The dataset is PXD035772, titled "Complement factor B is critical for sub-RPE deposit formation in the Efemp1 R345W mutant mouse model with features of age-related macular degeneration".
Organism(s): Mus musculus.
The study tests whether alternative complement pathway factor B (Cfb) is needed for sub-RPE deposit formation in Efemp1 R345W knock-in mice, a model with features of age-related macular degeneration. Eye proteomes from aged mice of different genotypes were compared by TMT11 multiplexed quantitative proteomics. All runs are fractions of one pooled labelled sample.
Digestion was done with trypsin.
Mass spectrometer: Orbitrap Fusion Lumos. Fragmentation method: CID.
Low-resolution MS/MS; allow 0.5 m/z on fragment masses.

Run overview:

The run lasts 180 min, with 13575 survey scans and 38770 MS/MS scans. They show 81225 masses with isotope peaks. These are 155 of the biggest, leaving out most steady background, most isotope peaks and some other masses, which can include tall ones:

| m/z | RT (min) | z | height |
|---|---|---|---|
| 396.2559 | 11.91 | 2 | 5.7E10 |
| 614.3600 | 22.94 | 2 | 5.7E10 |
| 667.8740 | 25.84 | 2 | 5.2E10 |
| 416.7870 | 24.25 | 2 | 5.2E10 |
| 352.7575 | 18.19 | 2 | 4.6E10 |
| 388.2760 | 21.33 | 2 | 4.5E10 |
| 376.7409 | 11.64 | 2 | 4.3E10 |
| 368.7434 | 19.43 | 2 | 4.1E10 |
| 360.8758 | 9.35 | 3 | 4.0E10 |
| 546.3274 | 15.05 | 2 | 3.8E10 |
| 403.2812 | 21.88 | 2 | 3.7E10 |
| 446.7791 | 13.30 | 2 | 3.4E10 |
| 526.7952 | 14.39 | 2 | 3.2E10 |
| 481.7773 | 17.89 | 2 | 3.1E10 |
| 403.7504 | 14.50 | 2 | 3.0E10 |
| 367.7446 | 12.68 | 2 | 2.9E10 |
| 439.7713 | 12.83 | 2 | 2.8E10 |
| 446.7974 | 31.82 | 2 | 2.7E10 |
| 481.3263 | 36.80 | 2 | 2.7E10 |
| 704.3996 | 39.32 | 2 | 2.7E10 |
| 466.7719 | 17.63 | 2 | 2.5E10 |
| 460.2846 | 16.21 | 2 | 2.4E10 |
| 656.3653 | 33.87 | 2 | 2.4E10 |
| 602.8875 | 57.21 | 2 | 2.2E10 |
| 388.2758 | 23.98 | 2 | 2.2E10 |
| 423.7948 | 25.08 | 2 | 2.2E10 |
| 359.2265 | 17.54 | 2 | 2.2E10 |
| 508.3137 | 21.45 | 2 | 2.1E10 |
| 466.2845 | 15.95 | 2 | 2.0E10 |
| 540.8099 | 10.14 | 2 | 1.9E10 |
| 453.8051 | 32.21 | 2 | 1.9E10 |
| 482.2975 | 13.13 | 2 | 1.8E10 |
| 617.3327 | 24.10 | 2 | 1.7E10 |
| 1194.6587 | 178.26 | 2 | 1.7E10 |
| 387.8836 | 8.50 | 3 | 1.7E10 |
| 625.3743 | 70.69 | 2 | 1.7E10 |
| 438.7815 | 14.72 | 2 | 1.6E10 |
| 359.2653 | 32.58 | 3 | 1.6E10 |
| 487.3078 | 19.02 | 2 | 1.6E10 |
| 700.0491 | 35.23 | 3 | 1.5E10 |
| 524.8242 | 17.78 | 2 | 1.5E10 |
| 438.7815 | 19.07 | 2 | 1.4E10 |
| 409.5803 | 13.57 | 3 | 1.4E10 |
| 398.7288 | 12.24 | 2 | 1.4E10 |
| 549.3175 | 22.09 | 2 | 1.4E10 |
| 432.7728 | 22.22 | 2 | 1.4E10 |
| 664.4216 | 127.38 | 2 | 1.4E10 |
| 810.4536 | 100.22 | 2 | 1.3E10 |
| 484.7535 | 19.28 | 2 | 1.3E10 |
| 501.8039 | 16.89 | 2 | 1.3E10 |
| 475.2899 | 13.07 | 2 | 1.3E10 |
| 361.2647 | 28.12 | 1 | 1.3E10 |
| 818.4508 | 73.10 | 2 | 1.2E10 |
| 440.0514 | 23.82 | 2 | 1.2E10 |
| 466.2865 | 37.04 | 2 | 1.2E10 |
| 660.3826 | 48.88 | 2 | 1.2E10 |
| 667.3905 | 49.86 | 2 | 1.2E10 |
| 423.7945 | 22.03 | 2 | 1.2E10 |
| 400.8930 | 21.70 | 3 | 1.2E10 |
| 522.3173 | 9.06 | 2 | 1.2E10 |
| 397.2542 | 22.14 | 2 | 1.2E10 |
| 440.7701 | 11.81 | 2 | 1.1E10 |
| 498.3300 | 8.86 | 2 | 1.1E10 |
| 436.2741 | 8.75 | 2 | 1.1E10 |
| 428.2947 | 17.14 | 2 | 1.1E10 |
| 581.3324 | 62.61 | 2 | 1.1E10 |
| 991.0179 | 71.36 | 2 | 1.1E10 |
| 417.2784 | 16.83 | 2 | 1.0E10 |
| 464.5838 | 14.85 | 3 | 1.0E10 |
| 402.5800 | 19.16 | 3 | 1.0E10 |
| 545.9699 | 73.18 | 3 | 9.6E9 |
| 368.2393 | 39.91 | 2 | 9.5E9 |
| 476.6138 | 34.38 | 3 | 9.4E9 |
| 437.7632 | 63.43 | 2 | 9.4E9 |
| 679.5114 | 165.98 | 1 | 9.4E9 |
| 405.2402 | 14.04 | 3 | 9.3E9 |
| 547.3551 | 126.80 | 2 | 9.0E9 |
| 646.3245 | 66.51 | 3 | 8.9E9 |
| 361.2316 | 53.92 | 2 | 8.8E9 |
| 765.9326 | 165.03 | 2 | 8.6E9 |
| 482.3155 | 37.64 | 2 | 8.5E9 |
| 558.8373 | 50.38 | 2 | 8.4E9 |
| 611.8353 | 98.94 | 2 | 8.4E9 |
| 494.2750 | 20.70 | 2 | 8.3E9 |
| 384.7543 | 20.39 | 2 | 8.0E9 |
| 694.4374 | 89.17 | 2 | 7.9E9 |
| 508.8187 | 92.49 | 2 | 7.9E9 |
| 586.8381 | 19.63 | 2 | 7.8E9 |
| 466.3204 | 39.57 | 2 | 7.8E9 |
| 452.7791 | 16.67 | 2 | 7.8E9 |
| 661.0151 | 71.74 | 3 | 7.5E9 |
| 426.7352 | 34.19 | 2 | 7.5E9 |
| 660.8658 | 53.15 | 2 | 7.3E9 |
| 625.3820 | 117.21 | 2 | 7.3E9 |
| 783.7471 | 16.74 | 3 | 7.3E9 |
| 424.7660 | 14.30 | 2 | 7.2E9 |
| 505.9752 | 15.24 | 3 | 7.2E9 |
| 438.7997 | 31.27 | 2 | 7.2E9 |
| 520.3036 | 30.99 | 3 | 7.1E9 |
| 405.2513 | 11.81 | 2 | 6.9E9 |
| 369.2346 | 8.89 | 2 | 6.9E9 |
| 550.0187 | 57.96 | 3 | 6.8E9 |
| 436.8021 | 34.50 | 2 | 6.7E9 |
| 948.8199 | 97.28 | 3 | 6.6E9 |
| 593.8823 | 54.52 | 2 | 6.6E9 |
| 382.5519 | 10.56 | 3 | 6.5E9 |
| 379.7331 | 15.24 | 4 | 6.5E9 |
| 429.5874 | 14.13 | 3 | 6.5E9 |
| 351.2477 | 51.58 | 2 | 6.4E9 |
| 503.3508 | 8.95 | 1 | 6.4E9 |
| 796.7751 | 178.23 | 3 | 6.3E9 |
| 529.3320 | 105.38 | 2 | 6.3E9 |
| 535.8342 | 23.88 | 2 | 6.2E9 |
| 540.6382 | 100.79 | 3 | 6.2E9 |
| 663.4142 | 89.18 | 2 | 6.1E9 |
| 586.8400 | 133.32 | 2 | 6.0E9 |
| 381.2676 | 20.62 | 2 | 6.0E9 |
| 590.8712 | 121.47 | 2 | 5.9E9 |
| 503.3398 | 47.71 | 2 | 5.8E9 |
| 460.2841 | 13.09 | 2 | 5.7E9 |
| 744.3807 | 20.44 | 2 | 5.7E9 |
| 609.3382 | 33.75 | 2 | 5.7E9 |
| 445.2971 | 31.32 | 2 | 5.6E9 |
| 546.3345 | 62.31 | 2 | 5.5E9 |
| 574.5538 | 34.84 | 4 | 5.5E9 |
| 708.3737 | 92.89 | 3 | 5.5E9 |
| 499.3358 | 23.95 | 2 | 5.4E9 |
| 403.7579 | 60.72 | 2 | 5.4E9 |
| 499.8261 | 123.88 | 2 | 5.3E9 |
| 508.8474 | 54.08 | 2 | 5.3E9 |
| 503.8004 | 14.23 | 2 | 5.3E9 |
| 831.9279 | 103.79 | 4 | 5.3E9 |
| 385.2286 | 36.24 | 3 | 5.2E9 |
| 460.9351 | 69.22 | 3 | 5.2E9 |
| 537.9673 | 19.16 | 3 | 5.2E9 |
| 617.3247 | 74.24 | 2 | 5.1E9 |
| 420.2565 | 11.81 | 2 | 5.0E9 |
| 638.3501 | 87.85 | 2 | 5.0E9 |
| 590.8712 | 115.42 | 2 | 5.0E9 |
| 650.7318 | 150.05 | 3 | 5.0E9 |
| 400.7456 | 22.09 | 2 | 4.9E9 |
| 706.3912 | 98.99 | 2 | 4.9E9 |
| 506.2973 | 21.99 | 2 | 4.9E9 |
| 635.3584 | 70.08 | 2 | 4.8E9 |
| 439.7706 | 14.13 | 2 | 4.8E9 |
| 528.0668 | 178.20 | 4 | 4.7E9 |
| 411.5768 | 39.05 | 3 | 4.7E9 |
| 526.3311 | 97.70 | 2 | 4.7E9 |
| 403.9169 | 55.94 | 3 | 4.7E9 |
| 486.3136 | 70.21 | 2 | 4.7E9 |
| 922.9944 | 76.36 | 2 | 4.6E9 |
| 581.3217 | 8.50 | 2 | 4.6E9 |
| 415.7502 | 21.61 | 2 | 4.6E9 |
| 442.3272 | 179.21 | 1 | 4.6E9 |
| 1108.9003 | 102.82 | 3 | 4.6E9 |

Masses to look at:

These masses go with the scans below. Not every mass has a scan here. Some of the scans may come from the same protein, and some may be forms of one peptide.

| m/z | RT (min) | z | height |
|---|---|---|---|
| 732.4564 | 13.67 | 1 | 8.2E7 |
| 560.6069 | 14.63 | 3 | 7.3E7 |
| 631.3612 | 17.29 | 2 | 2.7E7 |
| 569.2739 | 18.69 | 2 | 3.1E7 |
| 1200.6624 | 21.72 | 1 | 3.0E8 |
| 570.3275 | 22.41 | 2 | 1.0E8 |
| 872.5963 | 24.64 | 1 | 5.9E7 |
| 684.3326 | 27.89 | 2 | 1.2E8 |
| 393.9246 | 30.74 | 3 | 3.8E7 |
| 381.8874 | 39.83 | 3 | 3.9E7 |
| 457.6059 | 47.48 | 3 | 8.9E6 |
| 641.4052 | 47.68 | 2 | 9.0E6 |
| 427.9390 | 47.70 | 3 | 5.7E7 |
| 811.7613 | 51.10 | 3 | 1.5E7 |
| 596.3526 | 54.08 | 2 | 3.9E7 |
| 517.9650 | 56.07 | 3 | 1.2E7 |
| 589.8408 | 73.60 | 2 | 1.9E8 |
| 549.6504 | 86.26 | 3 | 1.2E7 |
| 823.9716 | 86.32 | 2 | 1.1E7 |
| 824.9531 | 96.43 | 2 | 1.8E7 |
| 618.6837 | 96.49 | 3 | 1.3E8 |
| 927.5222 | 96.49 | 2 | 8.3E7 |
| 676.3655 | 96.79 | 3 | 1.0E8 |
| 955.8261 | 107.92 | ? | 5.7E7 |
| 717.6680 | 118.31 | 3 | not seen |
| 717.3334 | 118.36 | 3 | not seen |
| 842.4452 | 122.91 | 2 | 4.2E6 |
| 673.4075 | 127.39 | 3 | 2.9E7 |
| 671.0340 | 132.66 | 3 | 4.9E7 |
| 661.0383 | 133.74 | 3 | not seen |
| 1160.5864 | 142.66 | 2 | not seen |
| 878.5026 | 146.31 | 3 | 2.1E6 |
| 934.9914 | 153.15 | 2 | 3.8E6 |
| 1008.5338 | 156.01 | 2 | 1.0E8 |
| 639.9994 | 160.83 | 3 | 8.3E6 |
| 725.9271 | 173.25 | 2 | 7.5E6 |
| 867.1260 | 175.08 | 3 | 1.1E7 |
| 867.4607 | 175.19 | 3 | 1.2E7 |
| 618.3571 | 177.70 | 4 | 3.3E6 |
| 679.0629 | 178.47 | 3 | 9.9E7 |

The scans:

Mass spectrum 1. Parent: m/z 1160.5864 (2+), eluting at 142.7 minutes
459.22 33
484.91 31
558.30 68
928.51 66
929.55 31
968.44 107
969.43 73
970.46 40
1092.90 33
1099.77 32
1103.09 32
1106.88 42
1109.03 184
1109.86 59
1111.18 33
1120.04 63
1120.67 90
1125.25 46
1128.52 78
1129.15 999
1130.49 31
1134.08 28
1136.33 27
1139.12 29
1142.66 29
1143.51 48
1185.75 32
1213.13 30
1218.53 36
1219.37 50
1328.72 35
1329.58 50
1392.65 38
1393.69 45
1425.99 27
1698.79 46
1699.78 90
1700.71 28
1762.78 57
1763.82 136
Rank 1: (+229.16)-QTVPASDQEM(+15.99)NSVLAELSR - 0.60
Source protein: Plexin-B1 (Plxnb1, Q8CJH3), if the peptide is right
Ions assigned: 459.22 is b2 | 928.51 is b7 | 929.55 is b7 iso1 | 1185.75 is b9 | 1392.65 is y12 | 1762.78 is y16

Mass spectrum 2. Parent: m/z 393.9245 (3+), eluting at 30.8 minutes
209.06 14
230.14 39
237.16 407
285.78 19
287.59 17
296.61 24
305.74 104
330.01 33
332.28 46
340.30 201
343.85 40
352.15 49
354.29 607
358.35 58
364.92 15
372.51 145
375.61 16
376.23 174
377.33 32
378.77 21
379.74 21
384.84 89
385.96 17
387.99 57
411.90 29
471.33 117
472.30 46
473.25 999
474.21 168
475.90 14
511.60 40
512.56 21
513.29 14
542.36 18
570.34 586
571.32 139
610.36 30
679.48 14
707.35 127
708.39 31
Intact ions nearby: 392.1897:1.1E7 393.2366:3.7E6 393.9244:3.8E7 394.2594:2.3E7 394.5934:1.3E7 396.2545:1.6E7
Rank 1: (+229.16)-GALVHPK(+229.16) - 0.99
Source protein: Pericentrin (Pcnt, P48725)
Ions assigned: 237.16 is y4 3+ or y2 2+ | 305.74 is y3 2+ | 354.29 is b5 2+ | 376.23 is y1 | 377.33 is y1 iso1 | 411.90 is y5 2+ | 471.33 is b3 | 472.30 is b3 iso1 | 473.25 is y2 | 474.21 is y2 iso1 | 570.34 is b4 | 571.32 is b4 iso1 | 610.36 is y3 | 707.35 is b5 | 708.39 is b5 iso1

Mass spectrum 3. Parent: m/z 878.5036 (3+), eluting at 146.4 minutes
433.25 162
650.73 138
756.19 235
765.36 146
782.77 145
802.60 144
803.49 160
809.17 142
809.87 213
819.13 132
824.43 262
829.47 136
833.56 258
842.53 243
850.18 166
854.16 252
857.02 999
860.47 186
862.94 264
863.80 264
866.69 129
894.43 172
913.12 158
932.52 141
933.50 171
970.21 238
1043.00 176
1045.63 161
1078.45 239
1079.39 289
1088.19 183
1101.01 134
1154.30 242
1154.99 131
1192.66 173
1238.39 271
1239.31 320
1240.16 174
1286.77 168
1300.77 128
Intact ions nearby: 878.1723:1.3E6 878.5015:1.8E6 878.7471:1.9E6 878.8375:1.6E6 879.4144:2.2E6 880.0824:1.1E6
Rank 1: unknown

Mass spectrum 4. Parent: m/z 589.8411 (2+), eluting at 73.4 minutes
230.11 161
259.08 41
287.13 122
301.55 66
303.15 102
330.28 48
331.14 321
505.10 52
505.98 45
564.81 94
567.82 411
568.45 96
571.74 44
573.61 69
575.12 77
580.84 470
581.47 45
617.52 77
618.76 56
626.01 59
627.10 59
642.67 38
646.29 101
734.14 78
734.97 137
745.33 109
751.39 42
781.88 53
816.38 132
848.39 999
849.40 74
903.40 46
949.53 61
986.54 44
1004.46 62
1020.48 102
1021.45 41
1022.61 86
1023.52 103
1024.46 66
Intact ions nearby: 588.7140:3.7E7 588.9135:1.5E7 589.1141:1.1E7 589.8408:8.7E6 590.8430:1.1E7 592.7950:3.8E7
Rank 1: (+229.16)-TPFAVASTR - 0.99
Source protein: Alpha-1B-glycoprotein (A1bg, Q19LI2)
Ions assigned: 259.08 is y2-NH3 | 303.15 is a1 | 331.14 is b1 | 575.12 is b3 | 580.84 is p-H2O 2+ | 646.29 is b4 | 745.33 is b5 | 751.39 is y7 | 816.38 is b6 | 848.39 is y8 | 849.40 is y8 iso1 | 903.40 is b7 | 986.54 is b8-H2O | 1004.46 is b8

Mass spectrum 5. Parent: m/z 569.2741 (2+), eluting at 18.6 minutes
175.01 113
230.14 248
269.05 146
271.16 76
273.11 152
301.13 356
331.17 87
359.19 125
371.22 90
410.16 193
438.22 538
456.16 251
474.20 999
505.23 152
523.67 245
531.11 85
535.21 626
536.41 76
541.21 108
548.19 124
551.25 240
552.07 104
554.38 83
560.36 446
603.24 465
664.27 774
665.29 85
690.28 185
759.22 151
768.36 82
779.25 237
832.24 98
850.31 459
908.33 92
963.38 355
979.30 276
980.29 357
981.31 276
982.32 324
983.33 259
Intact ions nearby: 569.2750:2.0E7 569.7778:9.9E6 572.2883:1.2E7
Rank 1: (+229.16)-EDESC(+57.02)LR - 0.99
Source protein: Phosducin (Pdc, Q9QW08)
Ions assigned: 175.01 is y1 | 271.16 is y2-NH3 | 331.17 is a1 | 359.19 is b1 | 456.16 is b2-H2O | 474.20 is b2 | 535.21 is y4 | 536.41 is y4 iso1 | 560.36 is p-H2O 2+ | 603.24 is b3 | 664.27 is y5 | 665.29 is y5 iso1 | 690.28 is b4 | 779.25 is y6 | 832.24 is b5-H2O | 850.31 is b5 | 963.38 is b6

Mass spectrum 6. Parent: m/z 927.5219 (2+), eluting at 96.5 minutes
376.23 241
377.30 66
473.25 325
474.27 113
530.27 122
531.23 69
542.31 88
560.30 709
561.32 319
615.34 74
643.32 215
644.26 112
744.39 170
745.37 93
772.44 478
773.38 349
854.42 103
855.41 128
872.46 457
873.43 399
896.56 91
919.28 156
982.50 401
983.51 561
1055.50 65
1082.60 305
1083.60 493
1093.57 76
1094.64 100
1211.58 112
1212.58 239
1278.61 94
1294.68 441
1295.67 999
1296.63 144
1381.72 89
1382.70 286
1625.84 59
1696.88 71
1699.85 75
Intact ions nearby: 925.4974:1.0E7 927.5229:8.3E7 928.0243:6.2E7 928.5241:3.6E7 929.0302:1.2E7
Rank 1: (+229.16)-NEGITQPLPDSPK(+229.16) - 0.98
Source protein: Calpastatin (Cast, P51125)
Ions assigned: 376.23 is y1 | 377.30 is y1 iso1 | 473.25 is b2 or y2 | 530.27 is b3 | 542.31 is y3-H2O | 560.30 is y3 | 561.32 is y3 iso1 | 615.34 is a4 | 643.32 is b4 | 644.26 is b4 iso1 | 744.39 is b5 | 745.37 is b5 iso1 | 772.44 is y5 | 854.42 is b6-H2O | 855.41 is b6-NH3 | 872.46 is b6 | 919.28 is p-NH3 2+ | 982.50 is y7 | 1082.60 is b8 | 1093.57 is y8-NH3 | 1211.58 is y9 | 1294.68 is b10 | 1381.72 is b11 or y11

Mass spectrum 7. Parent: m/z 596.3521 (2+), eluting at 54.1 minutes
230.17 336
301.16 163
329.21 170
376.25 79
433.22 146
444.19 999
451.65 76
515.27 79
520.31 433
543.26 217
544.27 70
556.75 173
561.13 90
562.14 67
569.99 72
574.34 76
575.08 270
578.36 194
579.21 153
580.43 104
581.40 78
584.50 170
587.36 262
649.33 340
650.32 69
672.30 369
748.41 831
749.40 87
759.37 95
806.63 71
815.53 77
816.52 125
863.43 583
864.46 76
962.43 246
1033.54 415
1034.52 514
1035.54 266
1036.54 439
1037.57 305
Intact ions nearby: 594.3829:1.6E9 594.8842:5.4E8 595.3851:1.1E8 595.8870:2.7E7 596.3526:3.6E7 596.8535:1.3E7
Rank 1: (+229.16)-VDVESGK(+229.16) - 0.99
Source protein: Phosphatidylinositol 3,4,5-trisphosphate 5-phosphatase 1 (Inpp5d, Q9ES52)
Ions assigned: 301.16 is a1 | 329.21 is b1 | 376.25 is y1 | 433.22 is y2 | 444.19 is b2 | 515.27 is a3 | 520.31 is y3 | 543.26 is b3 | 544.27 is b3 iso1 | 587.36 is p-H2O 2+ | 649.33 is y4 | 650.32 is y4 iso1 | 672.30 is b4 | 748.41 is y5 | 749.40 is y5 iso1 | 759.37 is b5 | 816.52 is b6 | 863.43 is y6 | 864.46 is y6 iso1

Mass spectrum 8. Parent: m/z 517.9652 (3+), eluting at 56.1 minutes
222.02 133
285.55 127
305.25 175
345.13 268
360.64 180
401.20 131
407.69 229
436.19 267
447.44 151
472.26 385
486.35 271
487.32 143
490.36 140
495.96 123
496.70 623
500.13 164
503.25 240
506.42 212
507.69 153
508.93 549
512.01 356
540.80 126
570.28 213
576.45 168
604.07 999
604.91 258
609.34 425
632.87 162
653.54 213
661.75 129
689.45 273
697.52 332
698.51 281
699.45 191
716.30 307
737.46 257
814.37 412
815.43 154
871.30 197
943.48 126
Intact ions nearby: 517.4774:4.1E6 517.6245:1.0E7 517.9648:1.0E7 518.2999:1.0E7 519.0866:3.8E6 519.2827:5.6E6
Rank 1: (+229.16)-QETQVQHALLR - 0.99
Source protein: Pericentrin (Pcnt, P48725)
Ions assigned: 305.25 is y5 2+ | 401.20 is y3 | 472.26 is y4 | 512.01 is p-H2O 3+ | 540.80 is b7 2+ | 570.28 is b3-H2O | 576.45 is b8 2+ | 609.34 is y5 | 632.87 is b9 2+ | 689.45 is b10 2+ | 716.30 is b4 | 737.46 is y6 | 943.48 is b6

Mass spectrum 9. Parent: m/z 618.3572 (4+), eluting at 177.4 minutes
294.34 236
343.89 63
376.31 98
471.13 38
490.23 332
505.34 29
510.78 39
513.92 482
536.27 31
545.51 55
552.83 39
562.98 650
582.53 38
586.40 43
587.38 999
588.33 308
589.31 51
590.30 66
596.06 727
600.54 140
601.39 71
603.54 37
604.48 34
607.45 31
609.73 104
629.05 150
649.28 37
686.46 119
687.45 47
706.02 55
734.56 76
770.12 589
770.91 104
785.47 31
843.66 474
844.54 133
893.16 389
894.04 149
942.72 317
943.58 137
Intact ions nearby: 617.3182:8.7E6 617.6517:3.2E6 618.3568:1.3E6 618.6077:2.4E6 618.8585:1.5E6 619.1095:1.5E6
Rank 1: (+229.16)-RSPESTEPLALGAFVVPNK(+229.16) - 0.99
Source protein: Nuclease EXOG, mitochondrial (Exog, Q8C163)
Ions assigned: 294.34 is y3 2+ | 343.89 is y4 2+ | 376.31 is y1 | 490.23 is y2 | 587.38 is y3 | 588.33 is y3 iso1 | 649.28 is b10 2+ | 686.46 is y4 | 687.45 is y4 iso1 | 706.02 is b11 2+ | 734.56 is b12 2+ | 770.12 is b13 2+ | 785.47 is y5 | 843.66 is b14 2+ | 893.16 is b15 2+ | 942.72 is b16 2+

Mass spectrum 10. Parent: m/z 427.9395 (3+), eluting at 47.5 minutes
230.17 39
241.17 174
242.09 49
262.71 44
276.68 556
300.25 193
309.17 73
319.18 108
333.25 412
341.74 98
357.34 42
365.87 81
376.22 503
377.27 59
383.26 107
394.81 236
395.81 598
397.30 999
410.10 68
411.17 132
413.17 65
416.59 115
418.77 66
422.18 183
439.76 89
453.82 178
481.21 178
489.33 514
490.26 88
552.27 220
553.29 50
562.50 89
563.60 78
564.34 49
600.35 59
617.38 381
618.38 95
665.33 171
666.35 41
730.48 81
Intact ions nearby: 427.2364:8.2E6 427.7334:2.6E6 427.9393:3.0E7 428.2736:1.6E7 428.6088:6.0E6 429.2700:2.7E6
Rank 1: (+229.16)-NHALQIK(+229.16) - 0.99
Source protein: GDP-Man:Man(3)GlcNAc(2)-PP-Dol alpha-1,2-mannosyltransferase (Alg11, Q3TZM9)
Ions assigned: 241.17 is b2 2+ | 276.68 is b3 2+ | 309.17 is y3 2+ | 333.25 is b4 2+ | 365.87 is y4 2+ | 376.22 is y1 | 377.27 is y1 iso1 | 397.30 is b5 2+ | 422.18 is p-H2O 3+ | 453.82 is b6 2+ | 481.21 is b2 | 489.33 is y2 | 490.26 is y2 iso1 | 552.27 is b3 | 553.29 is b3 iso1 | 600.35 is y3-NH3 | 617.38 is y3 | 618.38 is y3 iso1 | 665.33 is b4 | 666.35 is b4 iso1 | 730.48 is y4

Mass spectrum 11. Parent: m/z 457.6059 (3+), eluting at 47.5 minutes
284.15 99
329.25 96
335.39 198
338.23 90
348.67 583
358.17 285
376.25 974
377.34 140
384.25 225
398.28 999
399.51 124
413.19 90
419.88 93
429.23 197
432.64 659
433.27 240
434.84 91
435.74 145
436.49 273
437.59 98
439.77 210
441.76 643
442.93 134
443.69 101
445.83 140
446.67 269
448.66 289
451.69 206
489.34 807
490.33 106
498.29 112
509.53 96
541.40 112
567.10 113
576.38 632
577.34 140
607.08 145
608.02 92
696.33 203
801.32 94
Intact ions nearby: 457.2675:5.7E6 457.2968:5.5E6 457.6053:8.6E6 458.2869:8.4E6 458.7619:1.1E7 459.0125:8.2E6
Rank 1: (+229.16)-HEAEVSLK(+229.16) - 0.99
Source protein: Pericentrin (Pcnt, P48725)
Ions assigned: 284.15 is b3 2+ | 338.23 is y4 2+ | 348.67 is b4 2+ | 376.25 is y1 | 377.34 is y1 iso1 | 398.28 is b5 2+ | 432.64 is b6-H2O 2+ | 441.76 is b6 2+ | 451.69 is p-H2O 3+ | 489.34 is y2 | 490.33 is y2 iso1 | 498.29 is b7 2+ | 567.10 is b3 | 576.38 is y3 | 577.34 is y3 iso1 | 696.33 is b4

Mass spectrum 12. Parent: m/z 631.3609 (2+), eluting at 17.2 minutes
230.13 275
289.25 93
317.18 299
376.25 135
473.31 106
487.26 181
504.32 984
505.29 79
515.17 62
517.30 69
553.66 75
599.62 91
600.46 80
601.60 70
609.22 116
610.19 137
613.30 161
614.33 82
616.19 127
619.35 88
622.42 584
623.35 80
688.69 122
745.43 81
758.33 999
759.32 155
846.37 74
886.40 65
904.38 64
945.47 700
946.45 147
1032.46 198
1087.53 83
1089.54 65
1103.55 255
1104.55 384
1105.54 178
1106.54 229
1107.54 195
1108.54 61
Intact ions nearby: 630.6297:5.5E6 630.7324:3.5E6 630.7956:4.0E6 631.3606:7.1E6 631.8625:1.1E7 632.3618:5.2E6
Rank 1: (+229.16)-SPTQDQK(+229.16) - 0.95
Source protein: Adhesion G protein-coupled receptor F5 (Adgrf5, G5E8Q8)
Ions assigned: 289.25 is a1 | 317.18 is b1 | 376.25 is y1 | 473.31 is y6 2+ | 487.26 is a3 or y2-NH3 | 504.32 is y2 | 505.29 is y2 iso1 | 515.17 is b3 | 619.35 is y3 | 622.42 is p-H2O 2+ | 758.33 is b5 | 759.32 is b5 iso1 | 886.40 is b6 | 945.47 is y6 | 946.45 is y6 iso1

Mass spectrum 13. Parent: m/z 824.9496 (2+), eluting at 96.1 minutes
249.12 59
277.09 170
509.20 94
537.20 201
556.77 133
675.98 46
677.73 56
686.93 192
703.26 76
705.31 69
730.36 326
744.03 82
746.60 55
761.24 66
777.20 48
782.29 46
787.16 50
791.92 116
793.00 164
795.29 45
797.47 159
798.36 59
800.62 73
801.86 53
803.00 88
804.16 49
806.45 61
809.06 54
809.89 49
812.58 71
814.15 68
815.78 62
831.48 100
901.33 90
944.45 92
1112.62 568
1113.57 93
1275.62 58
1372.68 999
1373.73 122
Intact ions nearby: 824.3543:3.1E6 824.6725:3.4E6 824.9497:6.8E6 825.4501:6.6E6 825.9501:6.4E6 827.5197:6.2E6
Rank 1: (+42.01)-PHPYPALTPEQK(+229.16) - 0.99
Source protein: Fructose-bisphosphate aldolase A (Aldoa, P05064)
Ions assigned: 249.12 is a2 | 277.09 is b2 | 509.20 is a4 | 537.20 is b4 | 556.77 is y8 2+ | 686.93 is y10 2+ | 705.31 is b6 | 730.36 is y4 | 831.48 is y5 | 901.33 is b8-H2O | 944.45 is y6 | 1112.62 is y8 | 1113.57 is y8 iso1 | 1275.62 is y9 | 1372.68 is y10 | 1373.73 is y10 iso1

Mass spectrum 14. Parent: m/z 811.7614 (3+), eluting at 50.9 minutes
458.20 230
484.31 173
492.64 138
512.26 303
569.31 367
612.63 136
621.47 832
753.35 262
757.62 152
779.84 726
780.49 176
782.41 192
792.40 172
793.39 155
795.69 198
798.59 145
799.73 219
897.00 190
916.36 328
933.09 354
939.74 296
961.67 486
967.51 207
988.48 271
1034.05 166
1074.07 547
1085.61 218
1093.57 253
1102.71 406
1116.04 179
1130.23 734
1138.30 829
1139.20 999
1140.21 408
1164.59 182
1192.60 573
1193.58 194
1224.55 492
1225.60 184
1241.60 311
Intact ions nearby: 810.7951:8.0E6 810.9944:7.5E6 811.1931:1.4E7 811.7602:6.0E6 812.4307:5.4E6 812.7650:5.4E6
Rank 1: no reliable match

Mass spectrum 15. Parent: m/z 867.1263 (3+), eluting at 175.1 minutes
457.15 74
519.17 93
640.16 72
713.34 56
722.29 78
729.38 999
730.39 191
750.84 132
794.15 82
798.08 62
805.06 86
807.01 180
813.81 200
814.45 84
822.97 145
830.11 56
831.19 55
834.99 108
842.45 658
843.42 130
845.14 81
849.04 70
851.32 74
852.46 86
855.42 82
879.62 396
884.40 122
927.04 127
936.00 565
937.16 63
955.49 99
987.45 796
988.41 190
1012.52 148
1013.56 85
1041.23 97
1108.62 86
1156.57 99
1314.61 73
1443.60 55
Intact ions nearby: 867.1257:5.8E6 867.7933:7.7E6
Rank 1: (+229.16)-EPLSTTEPTEEGSGILPLGSVTR - 0.90
Source protein: Myosin phosphatase Rho-interacting protein (Mprip, Q5SWZ5)
Ions assigned: 519.17 is y5 | 713.34 is b11-H2O 2+ | 722.29 is b11 2+ | 729.38 is y7 | 730.39 is y7 iso1 | 750.84 is b12 2+ | 794.15 is b13 2+ | 798.08 is y16-H2O 2+ | 807.01 is y16 2+ | 813.81 is b14-H2O 2+ | 822.97 is b14 2+ | 842.45 is y8 | 843.42 is y8 iso1 | 879.62 is b15 2+ | 927.04 is b16-H2O 2+ | 936.00 is b16 2+ | 955.49 is y9 | 987.45 is b7 | 988.41 is b7 iso1 | 1012.52 is y10 | 1013.56 is y10 iso1 | 1041.23 is b18 2+ | 1156.57 is y12 | 1314.61 is b10 | 1443.60 is b11

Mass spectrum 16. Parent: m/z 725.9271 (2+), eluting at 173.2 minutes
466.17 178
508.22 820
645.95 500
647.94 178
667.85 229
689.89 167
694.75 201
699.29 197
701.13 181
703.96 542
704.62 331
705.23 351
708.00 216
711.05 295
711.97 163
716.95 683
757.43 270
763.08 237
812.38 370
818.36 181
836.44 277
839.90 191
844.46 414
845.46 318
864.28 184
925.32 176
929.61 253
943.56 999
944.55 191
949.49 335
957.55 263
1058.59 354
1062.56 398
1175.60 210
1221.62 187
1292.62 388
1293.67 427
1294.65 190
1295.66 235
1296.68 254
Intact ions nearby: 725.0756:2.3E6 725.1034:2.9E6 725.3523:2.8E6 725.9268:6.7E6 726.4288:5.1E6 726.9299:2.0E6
Rank 1: (+229.16)-YDVQTLLLTR - 0.99
Source protein: Sterile alpha motif domain-containing protein 9-like (Samd9l, Q69Z37)
Ions assigned: 508.22 is b2 | 716.95 is p-H2O 2+ | 818.36 is b5-H2O | 836.44 is b5 | 844.46 is y7 | 943.56 is y8 | 944.55 is y8 iso1 | 949.49 is b6 | 1058.59 is y9 | 1062.56 is b7 | 1175.60 is b8

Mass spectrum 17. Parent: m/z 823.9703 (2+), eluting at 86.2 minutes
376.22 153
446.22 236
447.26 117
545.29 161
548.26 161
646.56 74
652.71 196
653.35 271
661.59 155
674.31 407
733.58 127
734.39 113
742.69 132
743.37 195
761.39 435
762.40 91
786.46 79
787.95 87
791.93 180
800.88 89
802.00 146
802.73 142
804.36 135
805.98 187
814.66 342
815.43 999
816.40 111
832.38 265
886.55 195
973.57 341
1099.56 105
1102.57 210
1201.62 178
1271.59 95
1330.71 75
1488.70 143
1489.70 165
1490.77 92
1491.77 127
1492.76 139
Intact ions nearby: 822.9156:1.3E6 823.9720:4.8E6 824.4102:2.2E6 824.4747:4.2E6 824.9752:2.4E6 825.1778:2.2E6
Rank 1: (+229.16)-SEVESAPGLTAK(+229.16) - 0.99
Source protein: Protein Hook homolog 2 (Hook2, Q7TMK6)
Ions assigned: 376.22 is y1 | 446.22 is b2 | 447.26 is y2 | 545.29 is b3 | 548.26 is y3 | 661.59 is y4 | 674.31 is b4 | 743.37 is b5-H2O | 761.39 is b5 | 762.40 is b5 iso1 | 804.36 is a6 | 814.66 is p-H2O 2+ | 815.43 is y6 | 816.40 is y6 iso1 | 832.38 is b6 | 886.55 is y7 | 973.57 is y8 | 1099.56 is b9 | 1102.57 is y9 | 1201.62 is y10 | 1271.59 is b11 | 1330.71 is y11

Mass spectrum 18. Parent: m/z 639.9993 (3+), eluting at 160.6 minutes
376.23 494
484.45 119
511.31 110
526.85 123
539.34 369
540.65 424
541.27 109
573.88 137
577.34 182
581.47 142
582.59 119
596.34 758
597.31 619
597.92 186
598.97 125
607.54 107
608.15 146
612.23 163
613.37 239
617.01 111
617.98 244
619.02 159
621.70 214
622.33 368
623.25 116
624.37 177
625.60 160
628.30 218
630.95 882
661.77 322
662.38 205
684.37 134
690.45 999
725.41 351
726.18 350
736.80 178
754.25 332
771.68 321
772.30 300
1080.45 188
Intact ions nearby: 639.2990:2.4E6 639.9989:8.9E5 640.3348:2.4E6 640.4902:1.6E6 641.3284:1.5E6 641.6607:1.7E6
Rank 1: (+229.16)-SW(+3.99)DSEEILEGYK(+229.16) - 0.40
Source protein: Asparagine--tRNA ligase, cytoplasmic (Nars1, Q8BP47), if the peptide is right
Ions assigned: 376.23 is y1 | 484.45 is b6 2+ | 539.34 is y2 | 540.65 is b7 2+ or y7 2+ | 596.34 is y3 | 622.33 is b3 | 623.25 is b3 iso1 | 661.77 is b9 2+ | 690.45 is b10 2+ | 725.41 is y4 | 771.68 is b11 2+ | 1080.45 is b7

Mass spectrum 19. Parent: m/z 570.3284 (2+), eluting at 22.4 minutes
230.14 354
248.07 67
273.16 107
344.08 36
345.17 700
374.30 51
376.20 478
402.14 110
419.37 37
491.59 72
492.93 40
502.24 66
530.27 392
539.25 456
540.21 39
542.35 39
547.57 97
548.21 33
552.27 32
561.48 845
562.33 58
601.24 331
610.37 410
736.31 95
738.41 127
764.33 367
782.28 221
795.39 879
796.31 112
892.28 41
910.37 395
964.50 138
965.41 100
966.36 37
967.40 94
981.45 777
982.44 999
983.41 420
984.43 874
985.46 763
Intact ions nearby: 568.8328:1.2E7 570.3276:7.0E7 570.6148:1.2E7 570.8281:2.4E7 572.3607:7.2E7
Rank 1: (+229.16)-DPPAGAARR - 0.60
Source protein: A disintegrin and metalloproteinase with thrombospondin motifs 2 (Adamts2, Q8C9W3), if the peptide is right
Ions assigned: 345.17 is b1 | 402.14 is y3 | 530.27 is y5 | 539.25 is b3 | 540.21 is b3 iso1 | 561.48 is p-H2O 2+ | 601.24 is y6 | 610.37 is b4 | 738.41 is b6 | 795.39 is y8 | 796.31 is y8 iso1

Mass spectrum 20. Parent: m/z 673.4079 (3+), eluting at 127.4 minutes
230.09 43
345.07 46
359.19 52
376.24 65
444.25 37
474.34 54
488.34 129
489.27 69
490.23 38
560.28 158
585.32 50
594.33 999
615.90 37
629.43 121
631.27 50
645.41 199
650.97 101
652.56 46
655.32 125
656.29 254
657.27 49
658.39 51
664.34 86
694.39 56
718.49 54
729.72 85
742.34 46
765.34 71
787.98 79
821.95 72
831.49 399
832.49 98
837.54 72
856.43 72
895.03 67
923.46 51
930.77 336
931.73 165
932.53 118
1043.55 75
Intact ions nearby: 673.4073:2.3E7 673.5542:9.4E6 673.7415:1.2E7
Rank 1: (+229.16)-DVSSK(+229.16)PDLSAALK(+229.16) - 0.99
Source protein: Neurofilament light polypeptide (Nefl, P08551)
Ions assigned: 345.07 is b1 | 359.19 is y1-NH3 | 376.24 is y1 | 444.25 is b2 | 488.34 is b5 2+ | 560.28 is y3 | 585.32 is b7-H2O 2+ | 594.33 is b7 2+ | 631.27 is y4 | 650.97 is b8 2+ | 694.39 is b9 2+ | 718.49 is y5 | 729.72 is b10 2+ | 765.34 is b11 2+ | 787.98 is y11 2+ | 821.95 is b12 2+ | 831.49 is y6 | 832.49 is y6 iso1 | 837.54 is y12 2+ | 1043.55 is y8

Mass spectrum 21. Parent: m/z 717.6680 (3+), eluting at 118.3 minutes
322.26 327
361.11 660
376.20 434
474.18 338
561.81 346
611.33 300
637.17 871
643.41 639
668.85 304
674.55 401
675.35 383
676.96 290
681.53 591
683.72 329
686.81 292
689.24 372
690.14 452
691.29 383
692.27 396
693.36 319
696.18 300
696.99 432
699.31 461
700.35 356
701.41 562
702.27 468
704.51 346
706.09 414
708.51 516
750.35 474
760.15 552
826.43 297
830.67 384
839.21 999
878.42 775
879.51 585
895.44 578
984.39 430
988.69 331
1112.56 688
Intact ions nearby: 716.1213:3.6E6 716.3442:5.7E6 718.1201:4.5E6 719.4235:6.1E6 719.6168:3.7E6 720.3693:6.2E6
Rank 1: (+229.16)-MEFLQC(+57.02)QDEEHIGER as its M+1 isotope - 0.99
Source protein: Isoform 3 of Titin (Ttn, A2ASS6-3)
Ions assigned: 361.11 is y3 or b1 | 474.18 is y4 | 611.33 is y5 | 637.17 is b3 or y10 2+ | 706.09 is b9 2+ | 750.35 is b4 | 830.67 is y13 2+ | 878.42 is b5 | 895.44 is y14 2+ or b12 2+ | 984.39 is y8 | 988.69 is b14 2+ | 1112.56 is y9

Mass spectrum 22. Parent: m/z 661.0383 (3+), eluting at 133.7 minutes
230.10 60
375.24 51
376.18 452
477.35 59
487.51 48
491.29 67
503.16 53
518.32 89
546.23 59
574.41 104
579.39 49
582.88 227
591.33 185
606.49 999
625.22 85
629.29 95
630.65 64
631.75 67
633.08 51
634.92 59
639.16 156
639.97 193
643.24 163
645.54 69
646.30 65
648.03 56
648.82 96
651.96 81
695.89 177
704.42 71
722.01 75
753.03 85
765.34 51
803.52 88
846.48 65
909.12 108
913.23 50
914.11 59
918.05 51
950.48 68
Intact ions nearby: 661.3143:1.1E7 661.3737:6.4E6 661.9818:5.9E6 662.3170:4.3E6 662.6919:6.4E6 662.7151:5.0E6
Rank 1: (+229.16)-VREEYEEILNTK(+229.16) - 0.99
Source protein: Akirin-2 (Akirin2, B1AXD8)
Ions assigned: 376.18 is y1 | 477.35 is y2 | 518.32 is b6 2+ | 582.88 is b7 2+ | 591.33 is y3 | 639.16 is b8 2+ | 695.89 is b9 2+ | 704.42 is y4 | 753.03 is b10 2+ | 803.52 is b11 2+

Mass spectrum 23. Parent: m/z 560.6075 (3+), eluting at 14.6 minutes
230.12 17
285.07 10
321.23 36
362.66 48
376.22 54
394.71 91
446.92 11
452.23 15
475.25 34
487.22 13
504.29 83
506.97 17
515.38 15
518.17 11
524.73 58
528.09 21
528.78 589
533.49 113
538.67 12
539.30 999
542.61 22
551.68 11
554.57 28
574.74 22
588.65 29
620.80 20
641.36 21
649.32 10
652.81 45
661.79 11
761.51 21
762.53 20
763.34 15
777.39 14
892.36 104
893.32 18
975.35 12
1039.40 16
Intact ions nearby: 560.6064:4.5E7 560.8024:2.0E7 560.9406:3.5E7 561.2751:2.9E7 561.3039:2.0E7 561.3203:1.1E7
Rank 1: (+229.16)-QC(+57.02)MQDM(+15.99)HQK(+229.16) - 0.99
Source protein: Phosducin (Pdc, Q9QW08)
Ions assigned: 321.23 is y3 2+ | 376.22 is y1 | 394.71 is y4 2+ | 504.29 is y2 | 554.57 is p-H2O 3+ | 588.65 is b7 2+ | 641.36 is y3 | 649.32 is b3 | 892.36 is b5 | 893.32 is b5 iso1 | 1039.40 is b6

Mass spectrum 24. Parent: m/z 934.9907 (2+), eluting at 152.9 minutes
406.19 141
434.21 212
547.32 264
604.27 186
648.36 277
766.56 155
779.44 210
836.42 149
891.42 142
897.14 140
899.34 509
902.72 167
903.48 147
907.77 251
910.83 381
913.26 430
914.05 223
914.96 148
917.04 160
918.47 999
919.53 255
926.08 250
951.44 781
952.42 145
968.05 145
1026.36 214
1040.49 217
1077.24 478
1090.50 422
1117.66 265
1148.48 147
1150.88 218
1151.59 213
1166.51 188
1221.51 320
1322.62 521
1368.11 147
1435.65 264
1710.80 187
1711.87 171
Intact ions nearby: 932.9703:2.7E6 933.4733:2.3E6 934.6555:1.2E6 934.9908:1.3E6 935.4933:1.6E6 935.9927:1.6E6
Rank 1: (+229.16)-GFLTMGDSQVSAVATR - 0.99
Source protein: Isoform 3 of Titin (Ttn, A2ASS6-3) (or a close relative)
Ions assigned: 406.19 is a2 | 434.21 is b2 | 547.32 is b3 | 604.27 is y6 | 648.36 is b4 | 779.44 is b5 | 836.42 is b6 | 918.47 is y9 | 919.53 is y9 iso1 | 926.08 is p-H2O 2+ | 951.44 is b7 | 952.42 is b7 iso1 | 1090.50 is y11 | 1148.48 is b9-H2O | 1166.51 is b9 | 1221.51 is y12 | 1322.62 is y13 | 1435.65 is y14

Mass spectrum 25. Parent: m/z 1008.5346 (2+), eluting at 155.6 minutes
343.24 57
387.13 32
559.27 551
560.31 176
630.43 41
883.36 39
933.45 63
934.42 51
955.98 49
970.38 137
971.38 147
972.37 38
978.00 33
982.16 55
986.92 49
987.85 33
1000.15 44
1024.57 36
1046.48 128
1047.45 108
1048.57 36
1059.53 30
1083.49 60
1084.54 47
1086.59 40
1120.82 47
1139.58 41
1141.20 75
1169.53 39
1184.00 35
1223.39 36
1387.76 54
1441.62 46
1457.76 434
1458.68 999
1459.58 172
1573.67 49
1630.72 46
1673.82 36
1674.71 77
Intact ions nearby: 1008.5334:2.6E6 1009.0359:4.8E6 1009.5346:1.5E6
Rank 1: (+229.16)-ITDPNYLPNEQDVLR - 0.90
Source protein: Guanine nucleotide-binding protein G(t) subunit alpha-2 (Gnat2, P50149)
Ions assigned: 343.24 is b1 | 387.13 is y3 | 559.27 is b3 | 560.31 is b3 iso1 | 630.43 is y5 | 933.45 is b6 | 970.38 is y8 | 1046.48 is b7 | 1047.45 is b7 iso1 | 1083.49 is y9 | 1084.54 is y9 iso1 | 1457.76 is y12 | 1673.82 is y14

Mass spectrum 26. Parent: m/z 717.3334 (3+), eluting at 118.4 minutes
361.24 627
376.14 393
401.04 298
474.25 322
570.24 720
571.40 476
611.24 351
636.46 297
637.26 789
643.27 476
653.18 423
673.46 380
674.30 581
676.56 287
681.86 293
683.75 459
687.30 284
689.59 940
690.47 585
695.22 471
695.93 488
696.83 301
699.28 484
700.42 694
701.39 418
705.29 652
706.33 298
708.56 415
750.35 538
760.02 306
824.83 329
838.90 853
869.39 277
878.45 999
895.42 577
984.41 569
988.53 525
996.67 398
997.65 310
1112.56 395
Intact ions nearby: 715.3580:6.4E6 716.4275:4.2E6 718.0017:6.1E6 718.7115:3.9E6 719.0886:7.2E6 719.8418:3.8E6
Rank 1: (+229.16)-MEFLQC(+57.02)QDEEHIGER - 0.99
Source protein: Isoform 3 of Titin (Ttn, A2ASS6-3)
Ions assigned: 361.24 is b1 or y3 | 474.25 is y4 | 611.24 is y5 | 637.26 is b3 or y10 2+ | 750.35 is b4 | 838.90 is b11 2+ | 869.39 is y7 | 878.45 is b5 | 895.42 is y14 2+ or b12 2+ | 984.41 is y8 | 988.53 is b14 2+ | 1112.56 is y9

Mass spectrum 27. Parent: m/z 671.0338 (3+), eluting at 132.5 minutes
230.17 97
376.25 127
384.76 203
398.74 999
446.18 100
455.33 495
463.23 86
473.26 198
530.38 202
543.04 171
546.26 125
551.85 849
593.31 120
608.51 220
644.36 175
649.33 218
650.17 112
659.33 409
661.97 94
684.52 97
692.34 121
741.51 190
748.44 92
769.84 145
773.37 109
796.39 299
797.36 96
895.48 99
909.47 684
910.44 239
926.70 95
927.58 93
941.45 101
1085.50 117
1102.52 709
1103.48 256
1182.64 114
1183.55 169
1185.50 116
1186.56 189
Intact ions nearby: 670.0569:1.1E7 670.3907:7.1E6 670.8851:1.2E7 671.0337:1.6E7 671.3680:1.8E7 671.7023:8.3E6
Rank 1: (+229.16)-GQMLHIPTMENGPK(+229.16) - 0.99
Source protein: Branched-chain-amino-acid aminotransferase, cytosolic (Bcat1, P24288)
Ions assigned: 376.25 is y1 | 398.74 is b5 2+ | 455.33 is b6 2+ or y2-H2O | 473.26 is y2 | 530.38 is y3 | 546.26 is b3 | 551.85 is y8 2+ | 608.51 is y9 2+ | 644.36 is y4 | 659.33 is b4 | 684.52 is b10 2+ | 741.51 is b11 2+ | 769.84 is b12 2+ | 773.37 is y5 | 796.39 is b5 | 797.36 is b5 iso1 | 909.47 is b6 | 910.44 is b6 iso1 | 1085.50 is y8-NH3 | 1102.52 is y8 | 1103.48 is y8 iso1

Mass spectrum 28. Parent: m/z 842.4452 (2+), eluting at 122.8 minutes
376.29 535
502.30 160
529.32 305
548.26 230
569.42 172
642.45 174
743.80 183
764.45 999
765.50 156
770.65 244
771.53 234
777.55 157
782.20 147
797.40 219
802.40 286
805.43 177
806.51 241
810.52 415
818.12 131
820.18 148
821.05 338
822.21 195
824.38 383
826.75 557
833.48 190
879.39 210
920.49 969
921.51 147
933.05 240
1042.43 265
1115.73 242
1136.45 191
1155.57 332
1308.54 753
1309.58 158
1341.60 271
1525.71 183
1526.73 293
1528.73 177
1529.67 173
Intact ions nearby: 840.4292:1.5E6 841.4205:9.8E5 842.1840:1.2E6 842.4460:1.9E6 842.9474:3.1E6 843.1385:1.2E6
Rank 1: (+229.16)-LGELYDSEGDK(+229.16) - 0.99
Source protein: Intraflagellar transport protein 88 homolog (Ift88, Q61371)
Ions assigned: 376.29 is y1 | 529.32 is b3 | 548.26 is y3 | 569.42 is y8-H2O 2+ | 642.45 is b4 | 764.45 is y5 | 765.50 is y5 iso1 | 805.43 is b5 | 833.48 is p-H2O 2+ | 879.39 is y6 | 920.49 is b6 | 921.51 is b6 iso1 | 1042.43 is y7 | 1136.45 is b8 | 1155.57 is y8 | 1308.54 is b10 | 1309.58 is b10 iso1 | 1341.60 is y10

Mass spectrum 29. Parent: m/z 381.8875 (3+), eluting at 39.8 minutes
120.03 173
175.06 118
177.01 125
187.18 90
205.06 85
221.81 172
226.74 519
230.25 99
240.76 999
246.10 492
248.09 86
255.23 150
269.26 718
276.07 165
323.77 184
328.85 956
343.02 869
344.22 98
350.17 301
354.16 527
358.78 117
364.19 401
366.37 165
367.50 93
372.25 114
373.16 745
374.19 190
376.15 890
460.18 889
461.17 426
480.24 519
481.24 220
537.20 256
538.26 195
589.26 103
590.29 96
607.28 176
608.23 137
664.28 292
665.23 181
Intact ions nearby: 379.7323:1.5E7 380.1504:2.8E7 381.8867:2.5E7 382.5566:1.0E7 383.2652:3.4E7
Rank 1: (+229.16)-IHGFSPTR - 0.99
Source protein: Alpha-1B-glycoprotein (A1bg, Q19LI2)
Ions assigned: 120.03 is imm. F | 175.06 is y1 | 187.18 is y3 2+ | 240.76 is b2 2+ | 269.26 is b3 2+ | 276.07 is y2 | 373.16 is y3 | 374.19 is y3 iso1 | 376.15 is p-H2O 3+ | 460.18 is y4 | 480.24 is b2 | 481.24 is b2 iso1 | 537.20 is b3 | 589.26 is y5-H2O | 607.28 is y5 | 664.28 is y6

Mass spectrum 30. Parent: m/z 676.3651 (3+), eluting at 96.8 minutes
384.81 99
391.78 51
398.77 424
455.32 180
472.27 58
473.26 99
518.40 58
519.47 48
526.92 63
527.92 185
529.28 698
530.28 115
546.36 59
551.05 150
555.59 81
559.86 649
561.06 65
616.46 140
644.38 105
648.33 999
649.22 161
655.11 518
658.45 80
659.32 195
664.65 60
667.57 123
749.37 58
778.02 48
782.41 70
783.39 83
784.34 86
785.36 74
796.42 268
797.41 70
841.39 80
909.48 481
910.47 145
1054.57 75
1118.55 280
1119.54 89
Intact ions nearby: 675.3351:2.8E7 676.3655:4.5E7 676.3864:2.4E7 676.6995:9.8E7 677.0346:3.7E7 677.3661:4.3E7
Compared with scan 27, the neutral mass is about 15.99 Da heavier. Recurring here: that scan's b3, b4, b5, b5 2+, b6, y2, y3 and y4. Shifted by that mass, divided by the ion's charge: scan 27's b11 2+ to 749.37, b12 2+ to 778.02, y8 to 1118.55, y8 2+ to 559.86, y9 2+ to 616.46.
Rank 1: (+229.16)-GQMLHIPTM(+15.99)ENGPK(+229.16) - 0.99
Source protein: Branched-chain-amino-acid aminotransferase, cytosolic (Bcat1, P24288)
Ions assigned: 398.77 is b5 2+ | 455.32 is y2-H2O or b6 2+ | 473.26 is y2 | 518.40 is a3 | 529.28 is b3-NH3 | 530.28 is y3 | 546.36 is b3 | 559.86 is y8 2+ | 616.46 is y9 2+ | 644.38 is y4 | 659.32 is b4 | 749.37 is b11 2+ | 778.02 is b12 2+ | 796.42 is b5 | 797.41 is b5 iso1 | 909.48 is b6 | 910.47 is b6 iso1 | 1118.55 is y8 | 1119.54 is y8 iso1

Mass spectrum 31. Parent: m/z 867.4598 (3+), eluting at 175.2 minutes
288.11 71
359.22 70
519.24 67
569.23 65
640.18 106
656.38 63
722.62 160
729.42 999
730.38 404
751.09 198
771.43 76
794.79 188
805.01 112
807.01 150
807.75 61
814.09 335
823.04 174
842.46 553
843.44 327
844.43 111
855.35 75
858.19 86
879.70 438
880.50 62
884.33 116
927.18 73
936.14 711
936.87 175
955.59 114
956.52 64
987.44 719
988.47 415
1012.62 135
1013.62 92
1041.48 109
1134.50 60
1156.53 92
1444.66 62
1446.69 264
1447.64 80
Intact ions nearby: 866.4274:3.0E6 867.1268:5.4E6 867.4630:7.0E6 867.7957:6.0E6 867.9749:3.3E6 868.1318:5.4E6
Rank 1: (+229.16)-EPLSTTEPTEEGSGILPLGSVTR as its M+1 isotope - 0.99
Source protein: Myosin phosphatase Rho-interacting protein (Mprip, Q5SWZ5)
Ions assigned: 359.22 is b1 | 519.24 is y5 | 569.23 is b3 | 656.38 is b4 | 722.62 is b11 2+ | 729.42 is y7 | 730.38 is y7 iso1 | 751.09 is b12 2+ | 794.79 is b13 2+ | 807.01 is y16 2+ | 814.09 is b14-H2O 2+ | 823.04 is b14 2+ | 842.46 is y8 | 843.44 is y8 iso1 | 879.70 is b15 2+ | 927.18 is b16-H2O 2+ | 936.14 is b16 2+ | 955.59 is y9 | 956.52 is y9 iso1 | 987.44 is b7 | 988.47 is b7 iso1 | 1012.62 is y10 | 1013.62 is y10 iso1 | 1041.48 is b18 2+ | 1156.53 is y12

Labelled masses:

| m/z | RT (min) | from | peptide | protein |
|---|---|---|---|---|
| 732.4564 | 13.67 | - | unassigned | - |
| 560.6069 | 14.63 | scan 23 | (+229.16)-QC(+57.02)MQDM(+15.99)HQK(+229.16) | Pdc |
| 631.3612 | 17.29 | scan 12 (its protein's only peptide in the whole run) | (+229.16)-SPTQDQK(+229.16) | Adgrf5 (rests on one peptide) |
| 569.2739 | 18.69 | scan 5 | (+229.16)-EDESC(+57.02)LR | Pdc |
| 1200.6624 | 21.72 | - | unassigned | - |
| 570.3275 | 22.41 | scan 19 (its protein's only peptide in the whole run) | (+229.16)-DPPAGAARR (uncertain) | Adamts2, if the peptide is right (rests on one peptide) |
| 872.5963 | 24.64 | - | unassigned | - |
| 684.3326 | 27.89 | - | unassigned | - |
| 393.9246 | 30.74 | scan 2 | (+229.16)-GALVHPK(+229.16) | Pcnt |
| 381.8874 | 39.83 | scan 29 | (+229.16)-IHGFSPTR | A1bg |
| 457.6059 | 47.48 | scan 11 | (+229.16)-HEAEVSLK(+229.16) | Pcnt |
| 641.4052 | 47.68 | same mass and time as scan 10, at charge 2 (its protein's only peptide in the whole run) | (+229.16)-NHALQIK(+229.16) | Alg11 (rests on one peptide) |
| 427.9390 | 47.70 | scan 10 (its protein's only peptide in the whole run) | (+229.16)-NHALQIK(+229.16) | Alg11 (rests on one peptide) |
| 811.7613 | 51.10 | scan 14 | unassigned | - |
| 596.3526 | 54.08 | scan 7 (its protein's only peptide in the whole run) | (+229.16)-VDVESGK(+229.16) | Inpp5d (rests on one peptide) |
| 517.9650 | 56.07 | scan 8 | (+229.16)-QETQVQHALLR | Pcnt |
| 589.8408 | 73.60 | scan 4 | (+229.16)-TPFAVASTR | A1bg |
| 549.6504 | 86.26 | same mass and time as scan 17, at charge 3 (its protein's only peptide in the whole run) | (+229.16)-SEVESAPGLTAK(+229.16) | Hook2 (rests on one peptide) |
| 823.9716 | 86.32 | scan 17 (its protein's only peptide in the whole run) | (+229.16)-SEVESAPGLTAK(+229.16) | Hook2 (rests on one peptide) |
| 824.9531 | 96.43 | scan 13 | (+42.01)-PHPYPALTPEQK(+229.16) | Aldoa |
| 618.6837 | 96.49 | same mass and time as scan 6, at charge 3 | (+229.16)-NEGITQPLPDSPK(+229.16) | Cast |
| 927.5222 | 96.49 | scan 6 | (+229.16)-NEGITQPLPDSPK(+229.16) | Cast |
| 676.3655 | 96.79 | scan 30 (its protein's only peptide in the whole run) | (+229.16)-GQMLHIPTM(+15.99)ENGPK(+229.16) | Bcat1 (rests on one peptide) |
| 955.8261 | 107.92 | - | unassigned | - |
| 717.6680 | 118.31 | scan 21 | (+229.16)-MEFLQC(+57.02)QDEEHIGER as its M+1 isotope | Ttn |
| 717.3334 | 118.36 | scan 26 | (+229.16)-MEFLQC(+57.02)QDEEHIGER | Ttn |
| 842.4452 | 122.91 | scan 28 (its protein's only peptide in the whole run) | (+229.16)-LGELYDSEGDK(+229.16) | Ift88 (rests on one peptide) |
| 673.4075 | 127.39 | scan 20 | (+229.16)-DVSSK(+229.16)PDLSAALK(+229.16) | Nefl |
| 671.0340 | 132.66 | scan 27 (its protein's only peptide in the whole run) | (+229.16)-GQMLHIPTMENGPK(+229.16) | Bcat1 (rests on one peptide) |
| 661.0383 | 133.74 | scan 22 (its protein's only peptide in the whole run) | (+229.16)-VREEYEEILNTK(+229.16) | Akirin2 (rests on one peptide) |
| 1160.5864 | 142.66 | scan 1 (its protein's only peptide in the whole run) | (+229.16)-QTVPASDQEM(+15.99)NSVLAELSR (uncertain) | Plxnb1, if the peptide is right (rests on one peptide) |
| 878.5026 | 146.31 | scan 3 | unassigned | - |
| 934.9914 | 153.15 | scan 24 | (+229.16)-GFLTMGDSQVSAVATR | Ttn (or a close relative) |
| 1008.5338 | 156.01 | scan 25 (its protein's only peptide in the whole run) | (+229.16)-ITDPNYLPNEQDVLR | Gnat2 (rests on one peptide) |
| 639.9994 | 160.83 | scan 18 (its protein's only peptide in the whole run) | (+229.16)-SW(+3.99)DSEEILEGYK(+229.16) (only a guess) | Nars1, if the peptide is right (rests on one peptide) |
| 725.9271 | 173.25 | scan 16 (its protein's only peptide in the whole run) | (+229.16)-YDVQTLLLTR | Samd9l (rests on one peptide) |
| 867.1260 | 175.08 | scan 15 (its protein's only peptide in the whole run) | (+229.16)-EPLSTTEPTEEGSGILPLGSVTR | Mprip (rests on one peptide) |
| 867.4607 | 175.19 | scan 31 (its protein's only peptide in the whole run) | (+229.16)-EPLSTTEPTEEGSGILPLGSVTR as its M+1 isotope | Mprip (rests on one peptide) |
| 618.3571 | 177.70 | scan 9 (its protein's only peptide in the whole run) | (+229.16)-RSPESTEPLALGAFVVPNK(+229.16) | Exog (rests on one peptide) |
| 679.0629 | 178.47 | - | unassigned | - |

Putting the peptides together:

- Scans 2, 8 and 11: 3 peptides of Pericentrin (Pcnt, P48725). These scans cover residues 272-279, 2423-2433 and 2786-2792 of its 2898 residues.
- Scans 4 and 29: 2 peptides of Alpha-1B-glycoprotein (A1bg, Q19LI2). These scans cover residues 265-272 and 459-467 of its 512 residues.
- Scans 5 and 23: 2 peptides of Phosducin (Pdc, Q9QW08). These scans cover residues 83-89 and 94-102 of its 244 residues.
- Scans 21, 24 and 26: 2 peptides of Isoform 3 of Titin (Ttn, A2ASS6-3). These scans cover residues 4308-4322 and 5370-5385 of its 5508 residues. 1 of the peptides could also come from a close relative.